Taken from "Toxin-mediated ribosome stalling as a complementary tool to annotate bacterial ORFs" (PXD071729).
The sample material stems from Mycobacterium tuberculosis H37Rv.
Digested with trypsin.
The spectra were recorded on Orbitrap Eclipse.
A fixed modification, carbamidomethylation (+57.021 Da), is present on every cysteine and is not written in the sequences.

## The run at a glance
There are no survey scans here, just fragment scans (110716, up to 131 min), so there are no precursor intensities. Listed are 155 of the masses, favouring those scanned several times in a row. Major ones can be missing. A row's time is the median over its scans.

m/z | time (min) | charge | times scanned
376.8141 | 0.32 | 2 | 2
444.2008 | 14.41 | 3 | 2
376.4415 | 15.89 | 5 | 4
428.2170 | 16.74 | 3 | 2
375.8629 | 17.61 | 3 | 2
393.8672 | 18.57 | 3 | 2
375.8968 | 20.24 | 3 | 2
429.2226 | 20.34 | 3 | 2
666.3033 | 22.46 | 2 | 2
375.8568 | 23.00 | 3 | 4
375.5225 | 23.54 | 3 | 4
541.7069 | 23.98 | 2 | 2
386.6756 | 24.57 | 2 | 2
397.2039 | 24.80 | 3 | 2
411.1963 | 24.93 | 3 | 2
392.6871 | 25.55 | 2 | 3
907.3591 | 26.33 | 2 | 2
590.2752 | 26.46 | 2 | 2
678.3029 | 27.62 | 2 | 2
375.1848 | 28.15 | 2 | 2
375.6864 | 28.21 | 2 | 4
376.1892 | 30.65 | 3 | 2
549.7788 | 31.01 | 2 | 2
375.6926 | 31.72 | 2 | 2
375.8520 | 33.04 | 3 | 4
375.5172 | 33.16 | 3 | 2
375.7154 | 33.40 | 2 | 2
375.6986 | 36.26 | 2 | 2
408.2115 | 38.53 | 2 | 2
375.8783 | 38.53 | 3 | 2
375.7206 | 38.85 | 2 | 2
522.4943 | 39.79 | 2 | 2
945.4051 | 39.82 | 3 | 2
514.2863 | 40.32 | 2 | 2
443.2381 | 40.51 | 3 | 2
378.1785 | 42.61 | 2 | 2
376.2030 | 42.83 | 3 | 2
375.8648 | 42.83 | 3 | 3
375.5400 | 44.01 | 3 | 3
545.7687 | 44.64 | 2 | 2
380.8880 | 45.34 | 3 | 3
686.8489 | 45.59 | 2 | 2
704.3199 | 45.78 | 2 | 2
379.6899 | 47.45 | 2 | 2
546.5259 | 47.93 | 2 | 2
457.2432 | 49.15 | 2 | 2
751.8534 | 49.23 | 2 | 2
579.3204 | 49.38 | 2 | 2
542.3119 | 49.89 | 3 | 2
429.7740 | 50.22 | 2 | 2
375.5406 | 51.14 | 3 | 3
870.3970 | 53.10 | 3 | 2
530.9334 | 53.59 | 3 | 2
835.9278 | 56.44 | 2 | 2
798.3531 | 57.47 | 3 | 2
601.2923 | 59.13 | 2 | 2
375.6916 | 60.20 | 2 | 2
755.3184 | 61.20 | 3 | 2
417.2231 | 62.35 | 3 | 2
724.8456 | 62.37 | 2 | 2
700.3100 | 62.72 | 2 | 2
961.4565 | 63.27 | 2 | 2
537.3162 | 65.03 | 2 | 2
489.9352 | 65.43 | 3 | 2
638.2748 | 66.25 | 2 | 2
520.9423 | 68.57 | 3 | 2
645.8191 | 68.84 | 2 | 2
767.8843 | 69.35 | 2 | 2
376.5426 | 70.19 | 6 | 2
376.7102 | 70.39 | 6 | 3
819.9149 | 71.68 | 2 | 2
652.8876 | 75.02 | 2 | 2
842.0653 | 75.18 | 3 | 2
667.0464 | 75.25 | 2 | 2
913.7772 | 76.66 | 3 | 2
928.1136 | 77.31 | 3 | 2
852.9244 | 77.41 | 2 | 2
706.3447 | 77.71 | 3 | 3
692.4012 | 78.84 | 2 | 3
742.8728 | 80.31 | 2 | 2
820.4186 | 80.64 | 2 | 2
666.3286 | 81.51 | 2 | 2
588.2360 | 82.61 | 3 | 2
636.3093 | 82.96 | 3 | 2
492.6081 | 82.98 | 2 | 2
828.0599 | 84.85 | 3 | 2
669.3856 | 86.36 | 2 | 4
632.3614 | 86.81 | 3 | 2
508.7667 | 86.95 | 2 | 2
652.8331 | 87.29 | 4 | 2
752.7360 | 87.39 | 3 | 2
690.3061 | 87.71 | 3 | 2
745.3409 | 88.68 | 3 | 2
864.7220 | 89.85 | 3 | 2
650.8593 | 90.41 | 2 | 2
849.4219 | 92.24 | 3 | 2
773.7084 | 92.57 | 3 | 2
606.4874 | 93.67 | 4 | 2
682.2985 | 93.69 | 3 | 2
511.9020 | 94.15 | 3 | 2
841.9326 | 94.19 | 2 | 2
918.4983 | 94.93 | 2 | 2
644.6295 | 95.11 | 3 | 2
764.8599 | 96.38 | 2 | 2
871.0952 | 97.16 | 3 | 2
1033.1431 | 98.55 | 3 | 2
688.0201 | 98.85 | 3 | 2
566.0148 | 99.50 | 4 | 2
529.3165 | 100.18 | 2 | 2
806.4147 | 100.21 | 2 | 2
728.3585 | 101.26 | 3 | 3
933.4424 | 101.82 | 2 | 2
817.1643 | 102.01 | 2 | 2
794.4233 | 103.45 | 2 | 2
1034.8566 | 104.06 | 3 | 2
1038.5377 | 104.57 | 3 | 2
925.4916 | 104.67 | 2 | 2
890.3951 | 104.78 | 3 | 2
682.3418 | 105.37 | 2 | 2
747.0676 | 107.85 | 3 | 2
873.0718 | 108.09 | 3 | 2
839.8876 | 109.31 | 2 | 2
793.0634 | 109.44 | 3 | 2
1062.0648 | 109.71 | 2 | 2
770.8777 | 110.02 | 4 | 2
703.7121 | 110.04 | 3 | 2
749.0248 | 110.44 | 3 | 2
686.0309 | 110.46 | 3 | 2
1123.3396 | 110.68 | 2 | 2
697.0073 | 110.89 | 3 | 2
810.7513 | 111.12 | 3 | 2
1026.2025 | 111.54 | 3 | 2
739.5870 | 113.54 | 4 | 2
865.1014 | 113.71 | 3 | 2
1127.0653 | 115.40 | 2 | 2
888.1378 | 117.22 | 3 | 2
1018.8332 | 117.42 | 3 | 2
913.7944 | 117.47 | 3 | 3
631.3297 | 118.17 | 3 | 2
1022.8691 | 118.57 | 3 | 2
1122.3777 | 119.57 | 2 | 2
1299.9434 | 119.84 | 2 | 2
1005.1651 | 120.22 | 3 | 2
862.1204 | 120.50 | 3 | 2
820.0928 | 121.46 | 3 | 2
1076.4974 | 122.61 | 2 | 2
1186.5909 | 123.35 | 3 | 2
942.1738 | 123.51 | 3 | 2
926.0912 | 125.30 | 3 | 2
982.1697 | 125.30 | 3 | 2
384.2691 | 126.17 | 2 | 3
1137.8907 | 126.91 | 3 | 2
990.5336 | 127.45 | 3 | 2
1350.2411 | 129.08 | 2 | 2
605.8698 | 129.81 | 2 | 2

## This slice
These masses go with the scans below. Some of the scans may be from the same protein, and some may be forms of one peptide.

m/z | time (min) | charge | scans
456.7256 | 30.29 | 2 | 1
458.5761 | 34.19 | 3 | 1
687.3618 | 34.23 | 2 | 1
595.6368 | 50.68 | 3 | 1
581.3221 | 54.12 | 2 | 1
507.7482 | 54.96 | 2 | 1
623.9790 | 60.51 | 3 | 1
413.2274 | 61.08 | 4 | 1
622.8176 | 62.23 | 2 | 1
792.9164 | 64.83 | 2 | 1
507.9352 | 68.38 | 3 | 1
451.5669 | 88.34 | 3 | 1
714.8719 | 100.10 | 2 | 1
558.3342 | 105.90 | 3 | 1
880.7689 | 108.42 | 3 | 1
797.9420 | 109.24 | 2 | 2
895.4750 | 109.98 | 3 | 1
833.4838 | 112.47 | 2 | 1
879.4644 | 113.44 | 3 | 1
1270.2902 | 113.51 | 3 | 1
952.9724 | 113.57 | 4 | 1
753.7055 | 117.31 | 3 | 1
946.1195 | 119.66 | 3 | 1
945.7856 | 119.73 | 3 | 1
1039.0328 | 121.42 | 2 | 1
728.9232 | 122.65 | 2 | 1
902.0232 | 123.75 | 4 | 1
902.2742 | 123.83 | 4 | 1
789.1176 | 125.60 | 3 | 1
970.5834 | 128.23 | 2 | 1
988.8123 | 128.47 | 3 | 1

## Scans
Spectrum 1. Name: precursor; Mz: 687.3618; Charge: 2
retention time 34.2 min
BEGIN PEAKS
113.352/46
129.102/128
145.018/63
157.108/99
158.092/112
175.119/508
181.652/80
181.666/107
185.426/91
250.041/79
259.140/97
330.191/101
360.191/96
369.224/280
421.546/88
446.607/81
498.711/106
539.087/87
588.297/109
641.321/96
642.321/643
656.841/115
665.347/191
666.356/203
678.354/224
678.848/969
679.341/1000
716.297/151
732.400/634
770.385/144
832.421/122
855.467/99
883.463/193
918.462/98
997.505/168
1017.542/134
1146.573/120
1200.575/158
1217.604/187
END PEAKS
Best match: RAEVADQINTTR
Probability correct: 99%
From: Glycerol-3-phosphate dehydrogenase [NAD(P)+] 2 (gpsA2, P9WN77)
Peak assignments:
  678.848 precursor-NH3^2+
  642.321 b6
  732.400 y6
  175.119 y1
  678.354 precursor-H2O^2+
  883.463 b8
  1217.604 y11
  997.505 b9
  1200.575 y11-NH3
  770.385 b7
  1017.542 y9
  1146.573 y10
  158.092 y1-NH3
  157.108 y1-H2O
  855.467 a8
  918.462 y8
  259.140 y2-NH3
  360.191 y3-NH3

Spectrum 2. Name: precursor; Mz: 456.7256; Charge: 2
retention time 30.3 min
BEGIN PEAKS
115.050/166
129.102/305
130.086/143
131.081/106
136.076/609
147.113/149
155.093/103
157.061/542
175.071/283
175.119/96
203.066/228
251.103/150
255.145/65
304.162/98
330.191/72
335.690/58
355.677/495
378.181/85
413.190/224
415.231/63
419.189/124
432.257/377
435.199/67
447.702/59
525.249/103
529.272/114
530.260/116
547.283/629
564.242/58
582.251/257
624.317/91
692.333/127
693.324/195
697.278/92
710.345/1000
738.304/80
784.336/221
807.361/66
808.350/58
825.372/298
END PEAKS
Best match: KCVFCAK
Probability correct: 90%
From: Small ribosomal subunit protein bS18A (rpsR1, P9WH49)
Peak assignments:
  129.102 y1-H2O
  147.113 y1
  130.086 y1-NH3
  525.249 y4
  624.317 y5
  378.181 y3

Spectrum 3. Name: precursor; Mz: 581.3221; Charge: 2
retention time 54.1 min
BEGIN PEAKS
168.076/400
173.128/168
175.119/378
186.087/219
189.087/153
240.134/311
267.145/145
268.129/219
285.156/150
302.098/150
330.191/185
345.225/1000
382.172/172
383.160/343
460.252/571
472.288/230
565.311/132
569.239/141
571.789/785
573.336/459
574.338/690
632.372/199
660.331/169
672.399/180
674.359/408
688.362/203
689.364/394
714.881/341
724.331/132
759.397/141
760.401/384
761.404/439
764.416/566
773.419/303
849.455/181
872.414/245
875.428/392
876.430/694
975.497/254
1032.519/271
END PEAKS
Best match: LAQNGLIYNR
Probability correct: 90%
From: Probable arylsulfatase AtsB (Aryl-sulfate sulphohydrolase) (Sulfatase) (atsB, O65931)
Peak assignments:
  175.119 y1
  849.455 y7
  565.311 y4

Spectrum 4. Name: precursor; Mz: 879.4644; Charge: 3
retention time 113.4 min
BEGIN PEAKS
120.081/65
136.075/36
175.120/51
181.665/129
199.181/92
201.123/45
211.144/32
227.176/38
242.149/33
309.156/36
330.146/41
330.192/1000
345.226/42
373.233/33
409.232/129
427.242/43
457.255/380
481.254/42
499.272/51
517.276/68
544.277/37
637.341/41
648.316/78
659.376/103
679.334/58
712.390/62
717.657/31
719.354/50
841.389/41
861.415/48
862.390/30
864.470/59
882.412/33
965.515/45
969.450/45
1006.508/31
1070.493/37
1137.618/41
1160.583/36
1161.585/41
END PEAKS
Best match: LIGEGELPQTVPLAFTSYAGMDIGR selected as M+1
Probability correct: 90%
From: Probable arylsulfatase AtsB (Aryl-sulfate sulphohydrolase) (Sulfatase) (atsB, O65931)
Peak assignments:
  199.181 a2
  648.316 y6
  120.081 immonium F
  712.390 b7
  175.120 y1
  719.354 y7
  969.450 y9
  345.226 y3
  1137.618 b11
  227.176 b2
  1070.493 y10
  136.075 immonium Y
  882.412 y8

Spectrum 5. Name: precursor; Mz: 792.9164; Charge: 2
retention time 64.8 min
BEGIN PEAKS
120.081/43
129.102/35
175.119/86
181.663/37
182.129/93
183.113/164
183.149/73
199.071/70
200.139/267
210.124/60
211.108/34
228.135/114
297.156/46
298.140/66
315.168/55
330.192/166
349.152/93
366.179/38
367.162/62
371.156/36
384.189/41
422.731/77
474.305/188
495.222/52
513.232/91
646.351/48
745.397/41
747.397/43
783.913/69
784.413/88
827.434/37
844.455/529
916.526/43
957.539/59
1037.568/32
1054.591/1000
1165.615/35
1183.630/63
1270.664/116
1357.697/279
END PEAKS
Best match: QVSSEPLPTGDVTVR
Probability correct: 99%
From: Probable arylsulfatase AtsB (Aryl-sulfate sulphohydrolase) (Sulfatase) (atsB, O65931)
Peak assignments:
  1054.591 y10
  844.455 y8
  1357.697 y13
  200.139 a2
  474.305 y4
  1270.664 y12
  228.135 b2
  513.232 b5-H2O
  784.413 precursor-H2O^2+ 13C
  175.119 y1
  422.731 y8^2+
  783.913 precursor-H2O^2+
  298.140 b3-NH3
  1183.630 y11
  210.124 b2-H2O
  957.539 y9
  315.168 b3
  646.351 y6
  297.156 b3-H2O
  747.397 y7
  384.189 b4-H2O
  827.434 y8-NH3
  371.156 internal PTGD
  1165.615 y11-H2O
  211.108 b2-NH3
  1037.568 y10-NH3

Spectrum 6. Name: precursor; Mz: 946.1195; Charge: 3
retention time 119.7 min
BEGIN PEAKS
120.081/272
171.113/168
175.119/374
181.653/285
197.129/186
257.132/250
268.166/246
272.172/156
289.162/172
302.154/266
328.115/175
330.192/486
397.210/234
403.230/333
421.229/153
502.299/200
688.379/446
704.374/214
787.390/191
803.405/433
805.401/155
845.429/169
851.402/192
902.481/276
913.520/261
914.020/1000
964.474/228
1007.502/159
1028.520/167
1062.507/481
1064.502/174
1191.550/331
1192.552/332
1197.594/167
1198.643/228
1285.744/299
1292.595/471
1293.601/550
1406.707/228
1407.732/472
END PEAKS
Best match: VAMFPAVEPDDVSALTECVDWVVER selected as M+2
Probability correct: 99%
From: Phosphoserine aminotransferase (serC, P9WQ73)
Peak assignments:
  1293.601 y10 13C
  1062.507 y8
  1292.595 y10
  688.379 y5
  803.405 y6
  175.119 y1
  403.230 y3
  1192.552 y9 13C
  1191.550 y9
  902.481 y7
  120.081 immonium F
  302.154 b3
  268.166 internal PAV
  397.210 internal PAVE
  502.299 y4
  328.115 internal PDD
  845.429 b8
  171.113 b2

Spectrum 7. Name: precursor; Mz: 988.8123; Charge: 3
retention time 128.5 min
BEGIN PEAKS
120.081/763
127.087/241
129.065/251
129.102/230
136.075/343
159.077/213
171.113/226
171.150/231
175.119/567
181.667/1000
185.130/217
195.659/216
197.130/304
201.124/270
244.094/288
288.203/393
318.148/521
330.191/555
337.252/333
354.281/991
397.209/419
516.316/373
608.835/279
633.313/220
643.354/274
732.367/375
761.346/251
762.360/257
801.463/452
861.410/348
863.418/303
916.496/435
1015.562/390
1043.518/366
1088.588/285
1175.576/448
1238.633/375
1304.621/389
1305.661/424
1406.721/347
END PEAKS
Best match: VAM(ox)FPAVEPDDVSALTECVDWVVERL selected as M+1
Probability correct: 90%
From: Phosphoserine aminotransferase (serC, P9WQ73)
Peak assignments:
  120.081 immonium F
  318.148 b3
  801.463 y6
  1175.576 y9
  916.496 y7
  397.209 internal PAVE
  288.203 y2
  1015.562 y8
  1304.621 y10
  732.367 b7
  516.316 y4
  861.410 b8
  171.113 b2
  633.313 b6

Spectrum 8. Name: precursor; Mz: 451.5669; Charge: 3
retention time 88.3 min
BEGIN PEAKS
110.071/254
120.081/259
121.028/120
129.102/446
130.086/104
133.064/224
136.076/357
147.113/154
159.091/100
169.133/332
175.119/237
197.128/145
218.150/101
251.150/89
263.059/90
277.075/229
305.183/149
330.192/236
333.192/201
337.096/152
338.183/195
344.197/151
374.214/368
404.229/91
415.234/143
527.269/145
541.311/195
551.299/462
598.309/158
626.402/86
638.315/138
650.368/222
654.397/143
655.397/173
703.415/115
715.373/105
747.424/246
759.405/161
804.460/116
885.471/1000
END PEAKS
Best match: SLHLTYGEFSAK
Probability correct: 90%
From: Phosphoserine aminotransferase (serC, P9WQ73)
Peak assignments:
  129.102 y1-H2O
  136.076 immonium Y
  120.081 immonium F
  110.071 immonium H
  338.183 b3
  147.113 y1
  305.183 y3
  638.315 y6
  715.373 b6
  130.086 y1-NH3
  218.150 y2
Probably mixed in: ARIEAIVASGAHR, charge 3, m/z 450.93; its peaks: y1 175.119, y5 527.269, b5 541.311, y6 598.309, b6 654.397

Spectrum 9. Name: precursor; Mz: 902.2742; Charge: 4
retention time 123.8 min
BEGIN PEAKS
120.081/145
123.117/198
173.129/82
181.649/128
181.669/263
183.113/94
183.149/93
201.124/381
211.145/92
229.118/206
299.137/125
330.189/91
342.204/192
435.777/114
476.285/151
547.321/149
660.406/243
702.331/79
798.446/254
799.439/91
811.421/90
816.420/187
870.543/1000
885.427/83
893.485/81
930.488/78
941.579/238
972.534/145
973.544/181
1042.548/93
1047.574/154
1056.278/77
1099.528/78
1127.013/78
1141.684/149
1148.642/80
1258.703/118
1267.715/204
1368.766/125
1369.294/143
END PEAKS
Best match: EVIVTNTLPIGEDKRFPQLTVLSIAPLLASTIR selected as M+1
Probability correct: 85%
From: Ribose-phosphate pyrophosphokinase (prs, P9WKE3)
Peak assignments:
  870.543 y8
  201.124 a2
  660.406 y6
  941.579 y9
  229.118 b2
  342.204 b3
  476.285 y4
  547.321 y5
  120.081 immonium F
  435.777 y8^2+
  183.149 internal LP-CO
  211.145 internal LP

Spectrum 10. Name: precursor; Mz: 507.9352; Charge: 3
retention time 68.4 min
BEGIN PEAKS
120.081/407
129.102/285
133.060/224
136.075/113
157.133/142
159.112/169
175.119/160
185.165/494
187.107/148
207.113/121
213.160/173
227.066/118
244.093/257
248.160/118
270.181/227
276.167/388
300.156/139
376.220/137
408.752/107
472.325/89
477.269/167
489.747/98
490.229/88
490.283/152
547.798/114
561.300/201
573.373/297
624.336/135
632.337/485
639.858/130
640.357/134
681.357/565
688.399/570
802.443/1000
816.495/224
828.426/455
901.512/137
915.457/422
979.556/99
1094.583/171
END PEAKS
Best match: DQAIDYKDTALLR
Probability correct: 99%
From: Small ribosomal subunit protein bS18A (rpsR1, P9WH49)
Peak assignments:
  688.399 y6
  573.373 y5
  244.093 b2
  816.495 y7
  1094.583 y9
  175.119 y1
  490.283 y8^2+
  300.156 internal AID
  640.357 y11^2+ 13C
  639.858 y11^2+
  227.066 b2-NH3
  547.798 y9^2+
  136.075 immonium Y
  408.752 y7^2+
  979.556 y8
  472.325 y4

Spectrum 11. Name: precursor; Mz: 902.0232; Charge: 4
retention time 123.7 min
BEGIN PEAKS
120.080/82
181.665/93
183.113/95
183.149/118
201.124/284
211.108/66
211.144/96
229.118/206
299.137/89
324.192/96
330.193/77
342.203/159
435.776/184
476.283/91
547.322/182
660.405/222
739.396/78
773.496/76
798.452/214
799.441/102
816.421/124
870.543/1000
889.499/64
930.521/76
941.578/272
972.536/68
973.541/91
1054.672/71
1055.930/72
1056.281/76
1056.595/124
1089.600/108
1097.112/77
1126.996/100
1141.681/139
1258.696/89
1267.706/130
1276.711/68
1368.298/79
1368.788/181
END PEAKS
Best match: EVIVTNTLPIGEDKRFPQLTVLSIAPLLASTIR
Probability correct: 90%
From: Ribose-phosphate pyrophosphokinase (prs, P9WKE3)
Peak assignments:
  870.543 y8
  201.124 a2
  941.578 y9
  660.405 y6
  229.118 b2
  435.776 y8^2+
  547.322 y5
  1368.788 y25^2+ 13C
  342.203 b3
  1267.706 b23-NH3^2+
  183.149 internal LP-CO
  324.192 b3-H2O
  211.144 internal LP
  476.283 y4
  120.080 immonium F
  1368.298 y25^2+
  739.396 b7-H2O
  773.496 y7
  1054.672 y10
  211.108 b2-H2O

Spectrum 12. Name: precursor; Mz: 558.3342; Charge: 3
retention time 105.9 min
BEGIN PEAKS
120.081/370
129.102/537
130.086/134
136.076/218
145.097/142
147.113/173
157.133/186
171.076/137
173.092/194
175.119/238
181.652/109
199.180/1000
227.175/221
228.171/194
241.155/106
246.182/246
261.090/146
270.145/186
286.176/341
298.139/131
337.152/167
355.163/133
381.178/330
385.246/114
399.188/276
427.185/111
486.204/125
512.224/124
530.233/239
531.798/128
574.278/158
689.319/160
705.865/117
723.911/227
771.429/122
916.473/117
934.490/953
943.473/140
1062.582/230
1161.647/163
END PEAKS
Best match: LITAIVKPFTLDDVK
Probability correct: 90%
From: Nitrogen regulatory protein P-II (glnB, P9WN31)
Peak assignments:
  199.180 a2
  934.490 y8
  129.102 y1-H2O
  120.081 immonium F
  286.176 internal ITA
  246.182 y2
  1062.582 y9
  723.911 y13^2+
  227.175 b2
  228.171 y2-H2O
  173.092 internal TA
  147.113 y1
  1161.647 y10
  689.319 internal PFTLDD
  145.097 internal TA-CO
  130.086 y1-NH3
  531.798 y9^2+
  916.473 y8-H2O
  385.246 internal TAIV

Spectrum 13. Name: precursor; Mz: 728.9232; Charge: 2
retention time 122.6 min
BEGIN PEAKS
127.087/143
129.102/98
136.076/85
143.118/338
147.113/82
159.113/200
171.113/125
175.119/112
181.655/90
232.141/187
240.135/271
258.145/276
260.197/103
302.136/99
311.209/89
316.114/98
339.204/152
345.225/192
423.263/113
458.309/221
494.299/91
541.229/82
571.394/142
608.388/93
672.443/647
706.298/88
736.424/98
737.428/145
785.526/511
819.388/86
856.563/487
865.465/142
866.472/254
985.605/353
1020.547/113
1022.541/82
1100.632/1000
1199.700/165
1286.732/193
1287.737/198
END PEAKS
Best match: GLSVDEAITLLLGR
Probability correct: 99%
From: Glycerol-3-phosphate dehydrogenase [NAD(P)+] 2 (gpsA2, P9WN77)
Peak assignments:
  1100.632 y10
  672.443 y6
  785.526 y7
  856.563 y8
  985.605 y9
  143.118 a2
  258.145 b3
  240.135 b3-H2O
  458.309 y4
  1287.737 y12 13C
  1286.732 y12
  345.225 y3
  232.141 y2
  1199.700 y11
  339.204 b4-H2O
  571.394 y5
  171.113 b2
  175.119 y1
  302.136 internal SVD
  316.114 internal DEA

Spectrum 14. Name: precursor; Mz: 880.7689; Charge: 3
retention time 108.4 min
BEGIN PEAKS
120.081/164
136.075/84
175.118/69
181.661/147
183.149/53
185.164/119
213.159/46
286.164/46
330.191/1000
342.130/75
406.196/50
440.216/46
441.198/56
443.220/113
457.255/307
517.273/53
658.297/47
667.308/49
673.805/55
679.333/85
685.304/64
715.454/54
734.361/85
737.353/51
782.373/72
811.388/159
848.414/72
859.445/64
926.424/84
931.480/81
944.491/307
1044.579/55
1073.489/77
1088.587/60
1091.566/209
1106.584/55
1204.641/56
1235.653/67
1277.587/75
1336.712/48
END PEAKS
Best match: IVTVDLHTDQIQGFFDGPVDHMR
Probability correct: 90%
From: Ribose-phosphate pyrophosphokinase (prs, P9WKE3)
Peak assignments:
  120.081 immonium F
  811.388 y7
  185.164 a2
  443.220 y3
  926.424 y8
  1073.489 y9
  1277.587 y11
  175.118 y1
  1235.653 b11
  737.353 y6-NH3
  406.196 y7^2+
  213.159 b2

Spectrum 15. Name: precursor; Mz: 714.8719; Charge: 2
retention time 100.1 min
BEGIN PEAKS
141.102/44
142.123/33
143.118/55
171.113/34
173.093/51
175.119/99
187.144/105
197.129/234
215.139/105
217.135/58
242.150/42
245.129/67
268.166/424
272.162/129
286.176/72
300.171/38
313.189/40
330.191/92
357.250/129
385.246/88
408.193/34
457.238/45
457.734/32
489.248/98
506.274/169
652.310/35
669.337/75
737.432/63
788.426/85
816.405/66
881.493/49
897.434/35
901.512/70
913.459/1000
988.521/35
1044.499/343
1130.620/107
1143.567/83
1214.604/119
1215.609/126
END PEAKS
Best match: ITAVMPFYPYAR
Probability correct: 99%
From: Ribose-phosphate pyrophosphokinase (prs, P9WKE3)
Peak assignments:
  913.459 y7
  268.166 b3-H2O
  1044.499 y8
  197.129 b2-H2O
  506.274 y4
  272.162 internal TAV
  357.250 a4
  1215.609 y10 13C
  1214.604 y10
  187.144 a2
  215.139 b2
  175.119 y1
  489.248 y4-NH3
  385.246 b4
  1143.567 y9
  669.337 y5
  286.176 b3
  245.129 internal PF
  816.405 y6
  217.135 internal PF-CO
  143.118 internal AV-CO
  173.093 internal TA
  652.310 y5-NH3
  408.193 internal PFY
  171.113 internal AV

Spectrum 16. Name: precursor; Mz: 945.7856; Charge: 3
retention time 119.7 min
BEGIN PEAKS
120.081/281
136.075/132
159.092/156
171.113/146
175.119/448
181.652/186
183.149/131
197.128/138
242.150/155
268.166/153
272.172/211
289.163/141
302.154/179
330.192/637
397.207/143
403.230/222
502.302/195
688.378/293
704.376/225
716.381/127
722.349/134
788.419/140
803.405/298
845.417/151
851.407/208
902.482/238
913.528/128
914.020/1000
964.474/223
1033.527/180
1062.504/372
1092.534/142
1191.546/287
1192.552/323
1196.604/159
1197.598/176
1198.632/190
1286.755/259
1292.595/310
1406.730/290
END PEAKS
Best match: VAMFPAVEPDDVSALTECVDWVVER selected as M+1
Probability correct: 99%
From: Phosphoserine aminotransferase (serC, P9WQ73)
Peak assignments:
  175.119 y1
  1062.504 y8
  1192.552 y9 13C
  1292.595 y10
  803.405 y6
  688.378 y5
  1191.546 y9
  120.081 immonium F
  902.482 y7
  403.230 y3
  502.302 y4
  302.154 b3
  159.092 immonium W
  268.166 internal PAV
  845.417 b8
  171.113 b2
  397.207 internal PAVE
  716.381 b7

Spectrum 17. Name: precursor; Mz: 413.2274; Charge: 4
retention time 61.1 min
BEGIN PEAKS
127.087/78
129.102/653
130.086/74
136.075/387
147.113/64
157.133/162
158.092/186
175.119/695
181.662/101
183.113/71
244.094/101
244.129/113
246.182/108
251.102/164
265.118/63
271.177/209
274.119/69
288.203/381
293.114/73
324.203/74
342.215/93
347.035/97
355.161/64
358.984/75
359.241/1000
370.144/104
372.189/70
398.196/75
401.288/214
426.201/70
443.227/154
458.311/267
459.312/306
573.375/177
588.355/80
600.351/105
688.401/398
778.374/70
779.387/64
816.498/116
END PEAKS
Relative to scan 10, the neutral mass is about 128.10 Da heavier. Shared peaks include scan 10's y1, y5, y6 and y7. Moved by the same mass: that scan's b2 to 372.189 (b3 here).
Best match: KDQAIDYKDTALLR
Probability correct: 99%
From: Small ribosomal subunit protein bS18A (rpsR1, P9WH49)
Peak assignments:
  175.119 y1
  688.401 y6
  136.075 immonium Y
  288.203 y2
  401.288 y3
  271.177 y2-NH3
  158.092 y1-NH3
  573.375 y5
  443.227 b4
  816.498 y7
  244.129 b2
  244.094 internal DQ
  426.201 b4-NH3
  372.189 b3
  355.161 b3-NH3

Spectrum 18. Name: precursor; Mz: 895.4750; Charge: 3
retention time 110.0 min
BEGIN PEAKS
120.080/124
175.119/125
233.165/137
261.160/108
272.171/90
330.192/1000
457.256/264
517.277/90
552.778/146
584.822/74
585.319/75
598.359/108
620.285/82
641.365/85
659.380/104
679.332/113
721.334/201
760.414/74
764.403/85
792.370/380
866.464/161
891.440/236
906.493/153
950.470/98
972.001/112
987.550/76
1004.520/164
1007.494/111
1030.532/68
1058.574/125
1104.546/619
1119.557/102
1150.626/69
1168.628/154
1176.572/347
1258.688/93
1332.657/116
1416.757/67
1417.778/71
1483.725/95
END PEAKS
Best match: LGTALGANGATLAGLAGVGDLVATCTSPR
Probability correct: 90%
From: Glycerol-3-phosphate dehydrogenase [NAD(P)+] 2 (gpsA2, P9WN77)
Peak assignments:
  792.370 y7
  1176.572 y11
  891.440 y8
  721.334 y6
  1004.520 y9
  1168.628 b14
  175.119 y1
  1332.657 y13
  1119.557 y10
  272.171 y2
  620.285 y5
  1150.626 b14-H2O

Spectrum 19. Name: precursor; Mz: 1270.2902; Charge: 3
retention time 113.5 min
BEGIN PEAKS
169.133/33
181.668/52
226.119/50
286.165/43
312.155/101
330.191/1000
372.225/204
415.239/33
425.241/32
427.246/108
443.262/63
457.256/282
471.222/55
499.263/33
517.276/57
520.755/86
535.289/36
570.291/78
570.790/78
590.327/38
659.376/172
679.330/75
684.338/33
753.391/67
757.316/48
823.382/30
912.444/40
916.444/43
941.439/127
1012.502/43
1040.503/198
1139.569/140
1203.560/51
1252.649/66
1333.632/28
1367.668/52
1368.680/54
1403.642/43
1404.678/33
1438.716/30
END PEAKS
Best match: RPEGSDDALVVIDATSGAGGLPVDIAETDAYYFAPQK
Probability correct: 90%
From: Phosphoserine aminotransferase (serC, P9WQ73)
Peak assignments:
  372.225 y3
  1040.503 b10
  1139.569 b11
  941.439 b9
  312.155 internal PVD
  520.755 b10^2+
  570.790 b11^2+ 13C
  570.291 b11^2+
  753.391 y6
  1252.649 b12
  443.262 y4
  471.222 b9^2+
  1368.680 b13 13C
  1367.668 b13
  1203.560 y10
  757.316 b7
  916.444 y7
  1012.502 a10
  1403.642 y12
  590.327 y5
  684.338 b13^2+
  425.241 internal LPVD
  1438.716 b14

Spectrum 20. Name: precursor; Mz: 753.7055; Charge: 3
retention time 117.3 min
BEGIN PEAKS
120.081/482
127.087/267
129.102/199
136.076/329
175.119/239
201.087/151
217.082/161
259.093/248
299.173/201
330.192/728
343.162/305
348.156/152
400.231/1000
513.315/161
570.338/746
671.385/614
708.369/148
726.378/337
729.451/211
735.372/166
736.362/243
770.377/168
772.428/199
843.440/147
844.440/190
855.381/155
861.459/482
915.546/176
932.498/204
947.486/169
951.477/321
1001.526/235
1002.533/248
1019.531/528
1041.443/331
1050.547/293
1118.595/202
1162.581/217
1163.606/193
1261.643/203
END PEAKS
Best match: unidentified

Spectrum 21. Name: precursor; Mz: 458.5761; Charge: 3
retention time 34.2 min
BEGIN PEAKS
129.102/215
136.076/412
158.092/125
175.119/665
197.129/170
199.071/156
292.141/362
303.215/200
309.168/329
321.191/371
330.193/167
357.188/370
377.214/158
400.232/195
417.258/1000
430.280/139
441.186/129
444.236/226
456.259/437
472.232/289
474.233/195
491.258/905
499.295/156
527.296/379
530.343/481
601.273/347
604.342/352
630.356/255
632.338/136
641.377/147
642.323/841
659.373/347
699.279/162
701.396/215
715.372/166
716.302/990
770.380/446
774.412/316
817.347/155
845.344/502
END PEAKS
The same neutral mass as scan 1, at another charge and at about the same time. Recurring here: scan 1's b6, b7 and y1.
Best match: RAEVADQINTTR
Probability correct: 99%
From: Glycerol-3-phosphate dehydrogenase [NAD(P)+] 2 (gpsA2, P9WN77)
Peak assignments:
  491.258 y4
  642.323 b6
  175.119 y1
  770.380 b7
  456.259 b4
  527.296 b5
  357.188 b3
  604.342 y5
  474.233 y4-NH3
  715.372 y6-NH3
  377.214 y3
  158.092 y1-NH3

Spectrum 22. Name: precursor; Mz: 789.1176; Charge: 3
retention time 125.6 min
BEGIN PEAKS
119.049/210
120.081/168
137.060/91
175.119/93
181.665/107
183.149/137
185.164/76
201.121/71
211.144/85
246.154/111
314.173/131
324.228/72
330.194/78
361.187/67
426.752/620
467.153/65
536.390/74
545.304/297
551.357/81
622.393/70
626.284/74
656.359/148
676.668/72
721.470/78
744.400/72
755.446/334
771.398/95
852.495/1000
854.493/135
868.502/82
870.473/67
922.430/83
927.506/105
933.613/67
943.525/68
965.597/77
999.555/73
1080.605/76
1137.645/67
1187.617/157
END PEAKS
Best match: VLPLLGGLAVM(ox)FGDLPPLPTTAR selected as M+1
Probability correct: 90%
From: Probable arylsulfatase AtsB (Aryl-sulfate sulphohydrolase) (Sulfatase) (atsB, O65931)
Peak assignments:
  852.495 y8
  426.752 y8^2+
  755.446 y7
  545.304 y5
  120.081 immonium F
  183.149 internal LP-CO
  246.154 y2
  175.119 y1
  211.144 internal LP
  551.357 internal PLLGGL
  1080.605 y10
  185.164 a2
  324.228 internal LPL
  933.613 b10

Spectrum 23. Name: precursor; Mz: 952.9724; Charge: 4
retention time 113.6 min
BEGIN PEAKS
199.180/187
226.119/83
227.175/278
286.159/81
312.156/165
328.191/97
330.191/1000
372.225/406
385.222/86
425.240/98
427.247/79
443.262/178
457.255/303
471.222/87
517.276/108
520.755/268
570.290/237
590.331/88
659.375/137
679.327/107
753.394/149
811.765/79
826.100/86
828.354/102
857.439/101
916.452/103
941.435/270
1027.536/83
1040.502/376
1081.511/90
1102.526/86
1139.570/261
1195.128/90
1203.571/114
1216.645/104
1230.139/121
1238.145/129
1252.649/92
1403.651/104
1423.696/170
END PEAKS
The same neutral mass as scan 19, in a different charge state and at about the same time. The peaks in common include that scan's b12, y3, y4, y5, y6, y7, y10 and y12.
Best match: RPEGSDDALVVIDATSGAGGLPVDIAETDAYYFAPQK
Probability correct: 90%
From: Phosphoserine aminotransferase (serC, P9WQ73)
Peak assignments:
  372.225 y3
  1040.502 b10
  941.435 b9
  520.755 b10^2+
  1139.570 b11
  570.290 b11^2+
  443.262 y4
  312.156 internal PVD
  753.394 y6
  1203.571 y10
  1403.651 y12
  916.452 y7
  828.354 b8
  425.240 internal LPVD
  1252.649 b12
  590.331 y5
  471.222 b9^2+
  1102.526 y9
  226.119 internal PQ

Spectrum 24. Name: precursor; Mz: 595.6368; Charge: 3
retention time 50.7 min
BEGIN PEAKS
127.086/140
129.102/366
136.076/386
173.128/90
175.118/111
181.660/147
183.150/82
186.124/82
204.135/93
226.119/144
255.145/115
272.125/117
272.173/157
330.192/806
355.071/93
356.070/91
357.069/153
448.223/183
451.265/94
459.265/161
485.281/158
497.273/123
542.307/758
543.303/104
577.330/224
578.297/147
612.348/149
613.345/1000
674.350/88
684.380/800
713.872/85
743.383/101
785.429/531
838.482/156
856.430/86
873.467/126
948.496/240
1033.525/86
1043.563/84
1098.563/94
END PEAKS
Best match: no confident match
Some peaks fit a peptide that may have been co-isolated: VNKPLTGQYTAAGVNPR, charge 3, m/z 595.99; its peaks: y1 175.118, y2 272.173, y4 485.281, y5 542.307, y6 613.345, y7 684.380, y8 785.429, b8 838.482, y9 948.496

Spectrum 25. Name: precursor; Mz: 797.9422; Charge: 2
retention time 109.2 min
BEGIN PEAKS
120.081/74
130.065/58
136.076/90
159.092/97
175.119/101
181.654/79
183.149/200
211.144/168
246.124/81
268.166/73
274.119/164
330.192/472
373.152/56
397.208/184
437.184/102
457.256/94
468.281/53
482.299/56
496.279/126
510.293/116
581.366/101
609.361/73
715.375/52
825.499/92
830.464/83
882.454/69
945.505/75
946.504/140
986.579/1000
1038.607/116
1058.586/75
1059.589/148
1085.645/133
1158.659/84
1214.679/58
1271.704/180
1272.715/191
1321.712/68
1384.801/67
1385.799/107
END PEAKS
Best match: WADALGGVPLAFIHK
Probability correct: 60%
From: Ribose-phosphate pyrophosphokinase (prs, P9WKE3), if the peptide is right
Peak assignments:
  1038.607 y10
  159.092 immonium W
  825.499 y7
  120.081 immonium F
  373.152 b3
Probably mixed in: LPLGEVPGQVFIGLR, charge 2, m/z 797.97; its peaks: y1 175.119, b2 211.144, b5 510.293, b6 609.361, y9 986.579, y10 1085.645, y12 1271.704, y13 1384.801

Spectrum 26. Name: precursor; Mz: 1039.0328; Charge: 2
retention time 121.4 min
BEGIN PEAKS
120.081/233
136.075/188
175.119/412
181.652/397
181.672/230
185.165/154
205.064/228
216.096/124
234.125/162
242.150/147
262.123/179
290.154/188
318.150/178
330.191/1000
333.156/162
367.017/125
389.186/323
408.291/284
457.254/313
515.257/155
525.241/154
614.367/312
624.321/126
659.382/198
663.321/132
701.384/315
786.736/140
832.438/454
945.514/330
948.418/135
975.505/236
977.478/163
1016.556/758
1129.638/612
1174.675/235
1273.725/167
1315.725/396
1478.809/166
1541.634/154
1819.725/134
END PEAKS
Best match: NFASDGGLWLAIMSPAALSR
Probability correct: 99%
From: Phosphoserine aminotransferase (serC, P9WQ73)
Peak assignments:
  1016.556 y10
  1129.638 y11
  832.438 y8
  175.119 y1
  1315.725 y12
  945.514 y9
  701.384 y7
  614.367 y6
  120.081 immonium F
  262.123 b2
  333.156 b3
  234.125 a2
  948.418 b9

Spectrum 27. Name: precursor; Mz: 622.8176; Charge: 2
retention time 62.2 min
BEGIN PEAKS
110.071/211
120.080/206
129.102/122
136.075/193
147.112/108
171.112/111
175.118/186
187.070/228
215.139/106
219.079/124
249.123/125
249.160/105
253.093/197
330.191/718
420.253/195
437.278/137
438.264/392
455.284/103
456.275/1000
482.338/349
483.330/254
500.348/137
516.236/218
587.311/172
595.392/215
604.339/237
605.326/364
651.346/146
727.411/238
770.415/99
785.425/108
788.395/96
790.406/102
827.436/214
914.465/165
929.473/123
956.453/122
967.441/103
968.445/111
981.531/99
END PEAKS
Best match: HDFQTLVDAAK
Probability correct: 90%
From: Probable arylsulfatase AtsB (Aryl-sulfate sulphohydrolase) (Sulfatase) (atsB, O65931)
Peak assignments:
  110.071 immonium H
  120.080 immonium F
  253.093 b2
  129.102 y1-H2O
  956.453 b8
  147.112 y1

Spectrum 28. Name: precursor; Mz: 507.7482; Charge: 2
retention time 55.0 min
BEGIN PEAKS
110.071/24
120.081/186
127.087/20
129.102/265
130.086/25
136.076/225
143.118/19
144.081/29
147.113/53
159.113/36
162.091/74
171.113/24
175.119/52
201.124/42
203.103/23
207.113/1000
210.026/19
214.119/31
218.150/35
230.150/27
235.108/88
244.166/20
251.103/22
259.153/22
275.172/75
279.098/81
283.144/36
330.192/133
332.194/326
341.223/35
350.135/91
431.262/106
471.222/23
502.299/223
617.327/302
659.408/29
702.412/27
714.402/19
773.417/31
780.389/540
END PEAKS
Best match: SFYDAVGGAK
Probability correct: 99%
From: Group 2 truncated hemoglobin GlbO (glbO, P9WN23)
Peak assignments:
  207.113 a2
  780.389 y8
  332.194 y4
  617.327 y7
  129.102 y1-H2O
  136.076 immonium Y
  502.299 y6
  120.081 immonium F
  431.262 y5
  350.135 internal YDA
  235.108 b2
  279.098 internal YD
  275.172 y3
  147.113 y1
  201.124 y2-NH3
  218.150 y2
  214.119 internal VGG
  130.086 y1-NH3
  171.113 internal AV
  251.103 internal YD-CO
  143.118 internal AV-CO

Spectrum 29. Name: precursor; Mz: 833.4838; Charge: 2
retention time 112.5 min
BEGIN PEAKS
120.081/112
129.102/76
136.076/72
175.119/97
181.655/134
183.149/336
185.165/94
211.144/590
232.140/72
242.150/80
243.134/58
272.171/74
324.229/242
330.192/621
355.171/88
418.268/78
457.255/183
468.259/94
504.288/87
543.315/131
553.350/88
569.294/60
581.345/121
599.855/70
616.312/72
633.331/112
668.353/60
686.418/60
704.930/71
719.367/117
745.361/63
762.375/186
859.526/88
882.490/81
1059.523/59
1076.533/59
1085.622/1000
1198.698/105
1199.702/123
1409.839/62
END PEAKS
Best match: WAPLLPEGATLVSLAK
Probability correct: 90%
From: Glycerol-3-phosphate dehydrogenase [NAD(P)+] 2 (gpsA2, P9WN77)
Peak assignments:
  1085.622 y11
  324.229 internal PLL
  543.315 y11^2+
  1199.702 y12 13C
  581.345 b5
  1198.698 y12
  468.259 b4
  355.171 b3
  553.350 a5
  859.526 y9
  418.268 y4
  129.102 y1-H2O
  704.930 y14^2+
  599.855 y12^2+
  569.294 internal PEGATL

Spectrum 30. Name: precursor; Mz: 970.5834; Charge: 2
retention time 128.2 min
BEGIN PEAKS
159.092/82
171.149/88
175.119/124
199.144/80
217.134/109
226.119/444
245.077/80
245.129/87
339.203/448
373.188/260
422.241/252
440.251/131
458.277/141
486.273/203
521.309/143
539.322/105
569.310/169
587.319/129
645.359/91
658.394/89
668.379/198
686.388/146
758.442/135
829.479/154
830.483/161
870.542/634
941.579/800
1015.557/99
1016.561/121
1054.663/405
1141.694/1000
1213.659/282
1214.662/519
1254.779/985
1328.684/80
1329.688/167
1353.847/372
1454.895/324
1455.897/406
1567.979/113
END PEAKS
Against scan 11, this peptide measures about 1664.91 Da lighter. Recurring here: that scan's y8, y9 and y10.
Best match: FPQLTVLSIAPLLASTIR
Probability correct: 99%
From: Ribose-phosphate pyrophosphokinase (prs, P9WKE3)
Peak assignments:
  1141.694 y11
  1254.779 y12
  941.579 y9
  870.542 y8
  339.203 internal PQL
  226.119 internal PQ
  1455.897 y14 13C
  1054.663 y10
  1353.847 y13
  1454.895 y14
  373.188 b3
  486.273 b4
  668.379 b6-H2O
  569.310 b5-H2O
  686.388 b6
  458.277 y4-H2O
  440.251 internal PQLT
  587.319 b5
  175.119 y1
  1567.979 y15
  217.134 a2
  539.322 internal PQLTV
  658.394 a6
  245.129 b2
Probably mixed in: VVLGSPLAGESLDEVLDPTWAIEEIVR, charge 3, m/z 969.85; its peaks: b2 199.144, y5 645.359, y6 758.442, y7 829.479, y8 1015.557, y10 1213.659, y11 1328.684

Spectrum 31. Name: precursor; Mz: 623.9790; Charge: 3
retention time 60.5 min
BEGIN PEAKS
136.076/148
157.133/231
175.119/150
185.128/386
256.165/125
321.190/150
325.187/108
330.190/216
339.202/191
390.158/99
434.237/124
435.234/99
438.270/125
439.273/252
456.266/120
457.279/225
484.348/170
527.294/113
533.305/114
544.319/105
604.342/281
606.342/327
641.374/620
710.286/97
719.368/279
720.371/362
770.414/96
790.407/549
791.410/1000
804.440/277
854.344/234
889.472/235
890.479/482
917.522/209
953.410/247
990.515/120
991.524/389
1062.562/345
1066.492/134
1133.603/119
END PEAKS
Best match: HQDSAGNSGVIYPGLAQR
Probability correct: 90%
From: Putative quercetin 2,3-dioxygenase Rv0181c (Rv0181c, P9WI85)
Peak assignments:
  641.374 y6
  804.440 y7
  953.410 b10
  854.344 b9
  917.522 y8
  339.202 internal PGLA
  175.119 y1
  321.190 y6^2+
  136.076 immonium Y
  1066.492 b11
  527.294 y5-NH3
  544.319 y5
  390.158 b8-H2O^2+
  710.286 b7
Probably mixed in: LAATVADAVSTAR, charge 2, m/z 623.34; its peaks: b2 185.128, b3 256.165, y4 434.237, y5 533.305, y6 604.342, y7 719.368, y8 790.407, y9 889.472

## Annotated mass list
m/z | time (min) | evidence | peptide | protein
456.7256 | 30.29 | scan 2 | KCVFCAK | rpsR1
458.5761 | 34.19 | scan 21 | RAEVADQINTTR | gpsA2
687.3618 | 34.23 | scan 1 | RAEVADQINTTR | gpsA2
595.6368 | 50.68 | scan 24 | unknown | -
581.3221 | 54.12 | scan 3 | LAQNGLIYNR | atsB
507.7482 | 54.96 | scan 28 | SFYDAVGGAK | glbO
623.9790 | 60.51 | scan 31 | HQDSAGNSGVIYPGLAQR | Rv0181c
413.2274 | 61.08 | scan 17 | KDQAIDYKDTALLR | rpsR1
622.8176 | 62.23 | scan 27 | HDFQTLVDAAK | atsB
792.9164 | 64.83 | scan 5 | QVSSEPLPTGDVTVR | atsB
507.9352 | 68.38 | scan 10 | DQAIDYKDTALLR | rpsR1
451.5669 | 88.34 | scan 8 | SLHLTYGEFSAK | serC
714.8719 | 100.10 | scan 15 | ITAVMPFYPYAR | prs
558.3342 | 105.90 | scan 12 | LITAIVKPFTLDDVK | glnB
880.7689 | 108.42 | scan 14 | IVTVDLHTDQIQGFFDGPVDHMR | prs
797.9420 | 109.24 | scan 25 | WADALGGVPLAFIHK (uncertain) | prs, if the peptide is right
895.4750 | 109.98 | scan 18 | LGTALGANGATLAGLAGVGDLVATCTSPR | gpsA2
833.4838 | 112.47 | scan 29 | WAPLLPEGATLVSLAK | gpsA2
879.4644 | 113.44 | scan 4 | LIGEGELPQTVPLAFTSYAGMDIGR selected as M+1 | atsB
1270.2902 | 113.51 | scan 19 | RPEGSDDALVVIDATSGAGGLPVDIAETDAYYFAPQK | serC
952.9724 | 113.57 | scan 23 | RPEGSDDALVVIDATSGAGGLPVDIAETDAYYFAPQK | serC
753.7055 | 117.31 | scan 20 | unknown | -
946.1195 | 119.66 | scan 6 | VAMFPAVEPDDVSALTECVDWVVER selected as M+2 | serC
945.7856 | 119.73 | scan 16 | VAMFPAVEPDDVSALTECVDWVVER selected as M+1 | serC
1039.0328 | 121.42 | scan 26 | NFASDGGLWLAIMSPAALSR | serC
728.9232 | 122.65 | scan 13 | GLSVDEAITLLLGR | gpsA2
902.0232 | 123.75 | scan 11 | EVIVTNTLPIGEDKRFPQLTVLSIAPLLASTIR | prs
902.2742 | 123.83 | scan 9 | EVIVTNTLPIGEDKRFPQLTVLSIAPLLASTIR selected as M+1 | prs
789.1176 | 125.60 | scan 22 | VLPLLGGLAVM(ox)FGDLPPLPTTAR selected as M+1 | atsB
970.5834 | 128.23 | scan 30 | FPQLTVLSIAPLLASTIR | prs
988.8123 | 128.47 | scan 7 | VAM(ox)FPAVEPDDVSALTECVDWVVERL selected as M+1 | serC

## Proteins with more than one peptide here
- Scans 1, 13, 18, 21 and 29: 4 peptides of Glycerol-3-phosphate dehydrogenase [NAD(P)+] 2 (gpsA2, P9WN77). These scans cover residues 37-48, 95-110, 229-257 and 316-329 of its 334 residues.
- Scans 2, 10 and 17: 3 peptides of Small ribosomal subunit protein bS18A (rpsR1, P9WH49). These scans cover residues 19-39 of its 84 residues.
- Scans 3, 4, 5, 22 and 27: 5 peptides of Probable arylsulfatase AtsB (Aryl-sulfate sulphohydrolase) (Sulfatase) (atsB, O65931). These scans cover residues 22-32, 242-251, 757-779, 853-867 and 891-915 of its 970 residues.
- Scans 6, 7, 8, 16, 19, 23 and 26: 5 peptides of Phosphoserine aminotransferase (serC, P9WQ73). These scans cover residues 100-111, 164-220 and 351-376 of its 376 residues.
- Scans 9, 11, 14, 15 and 30: 4 peptides of Ribose-phosphate pyrophosphokinase (prs, P9WKE3). These scans cover residues 93-104, 132-154 and 278-310 of its 326 residues. Scan 25 may belong here too.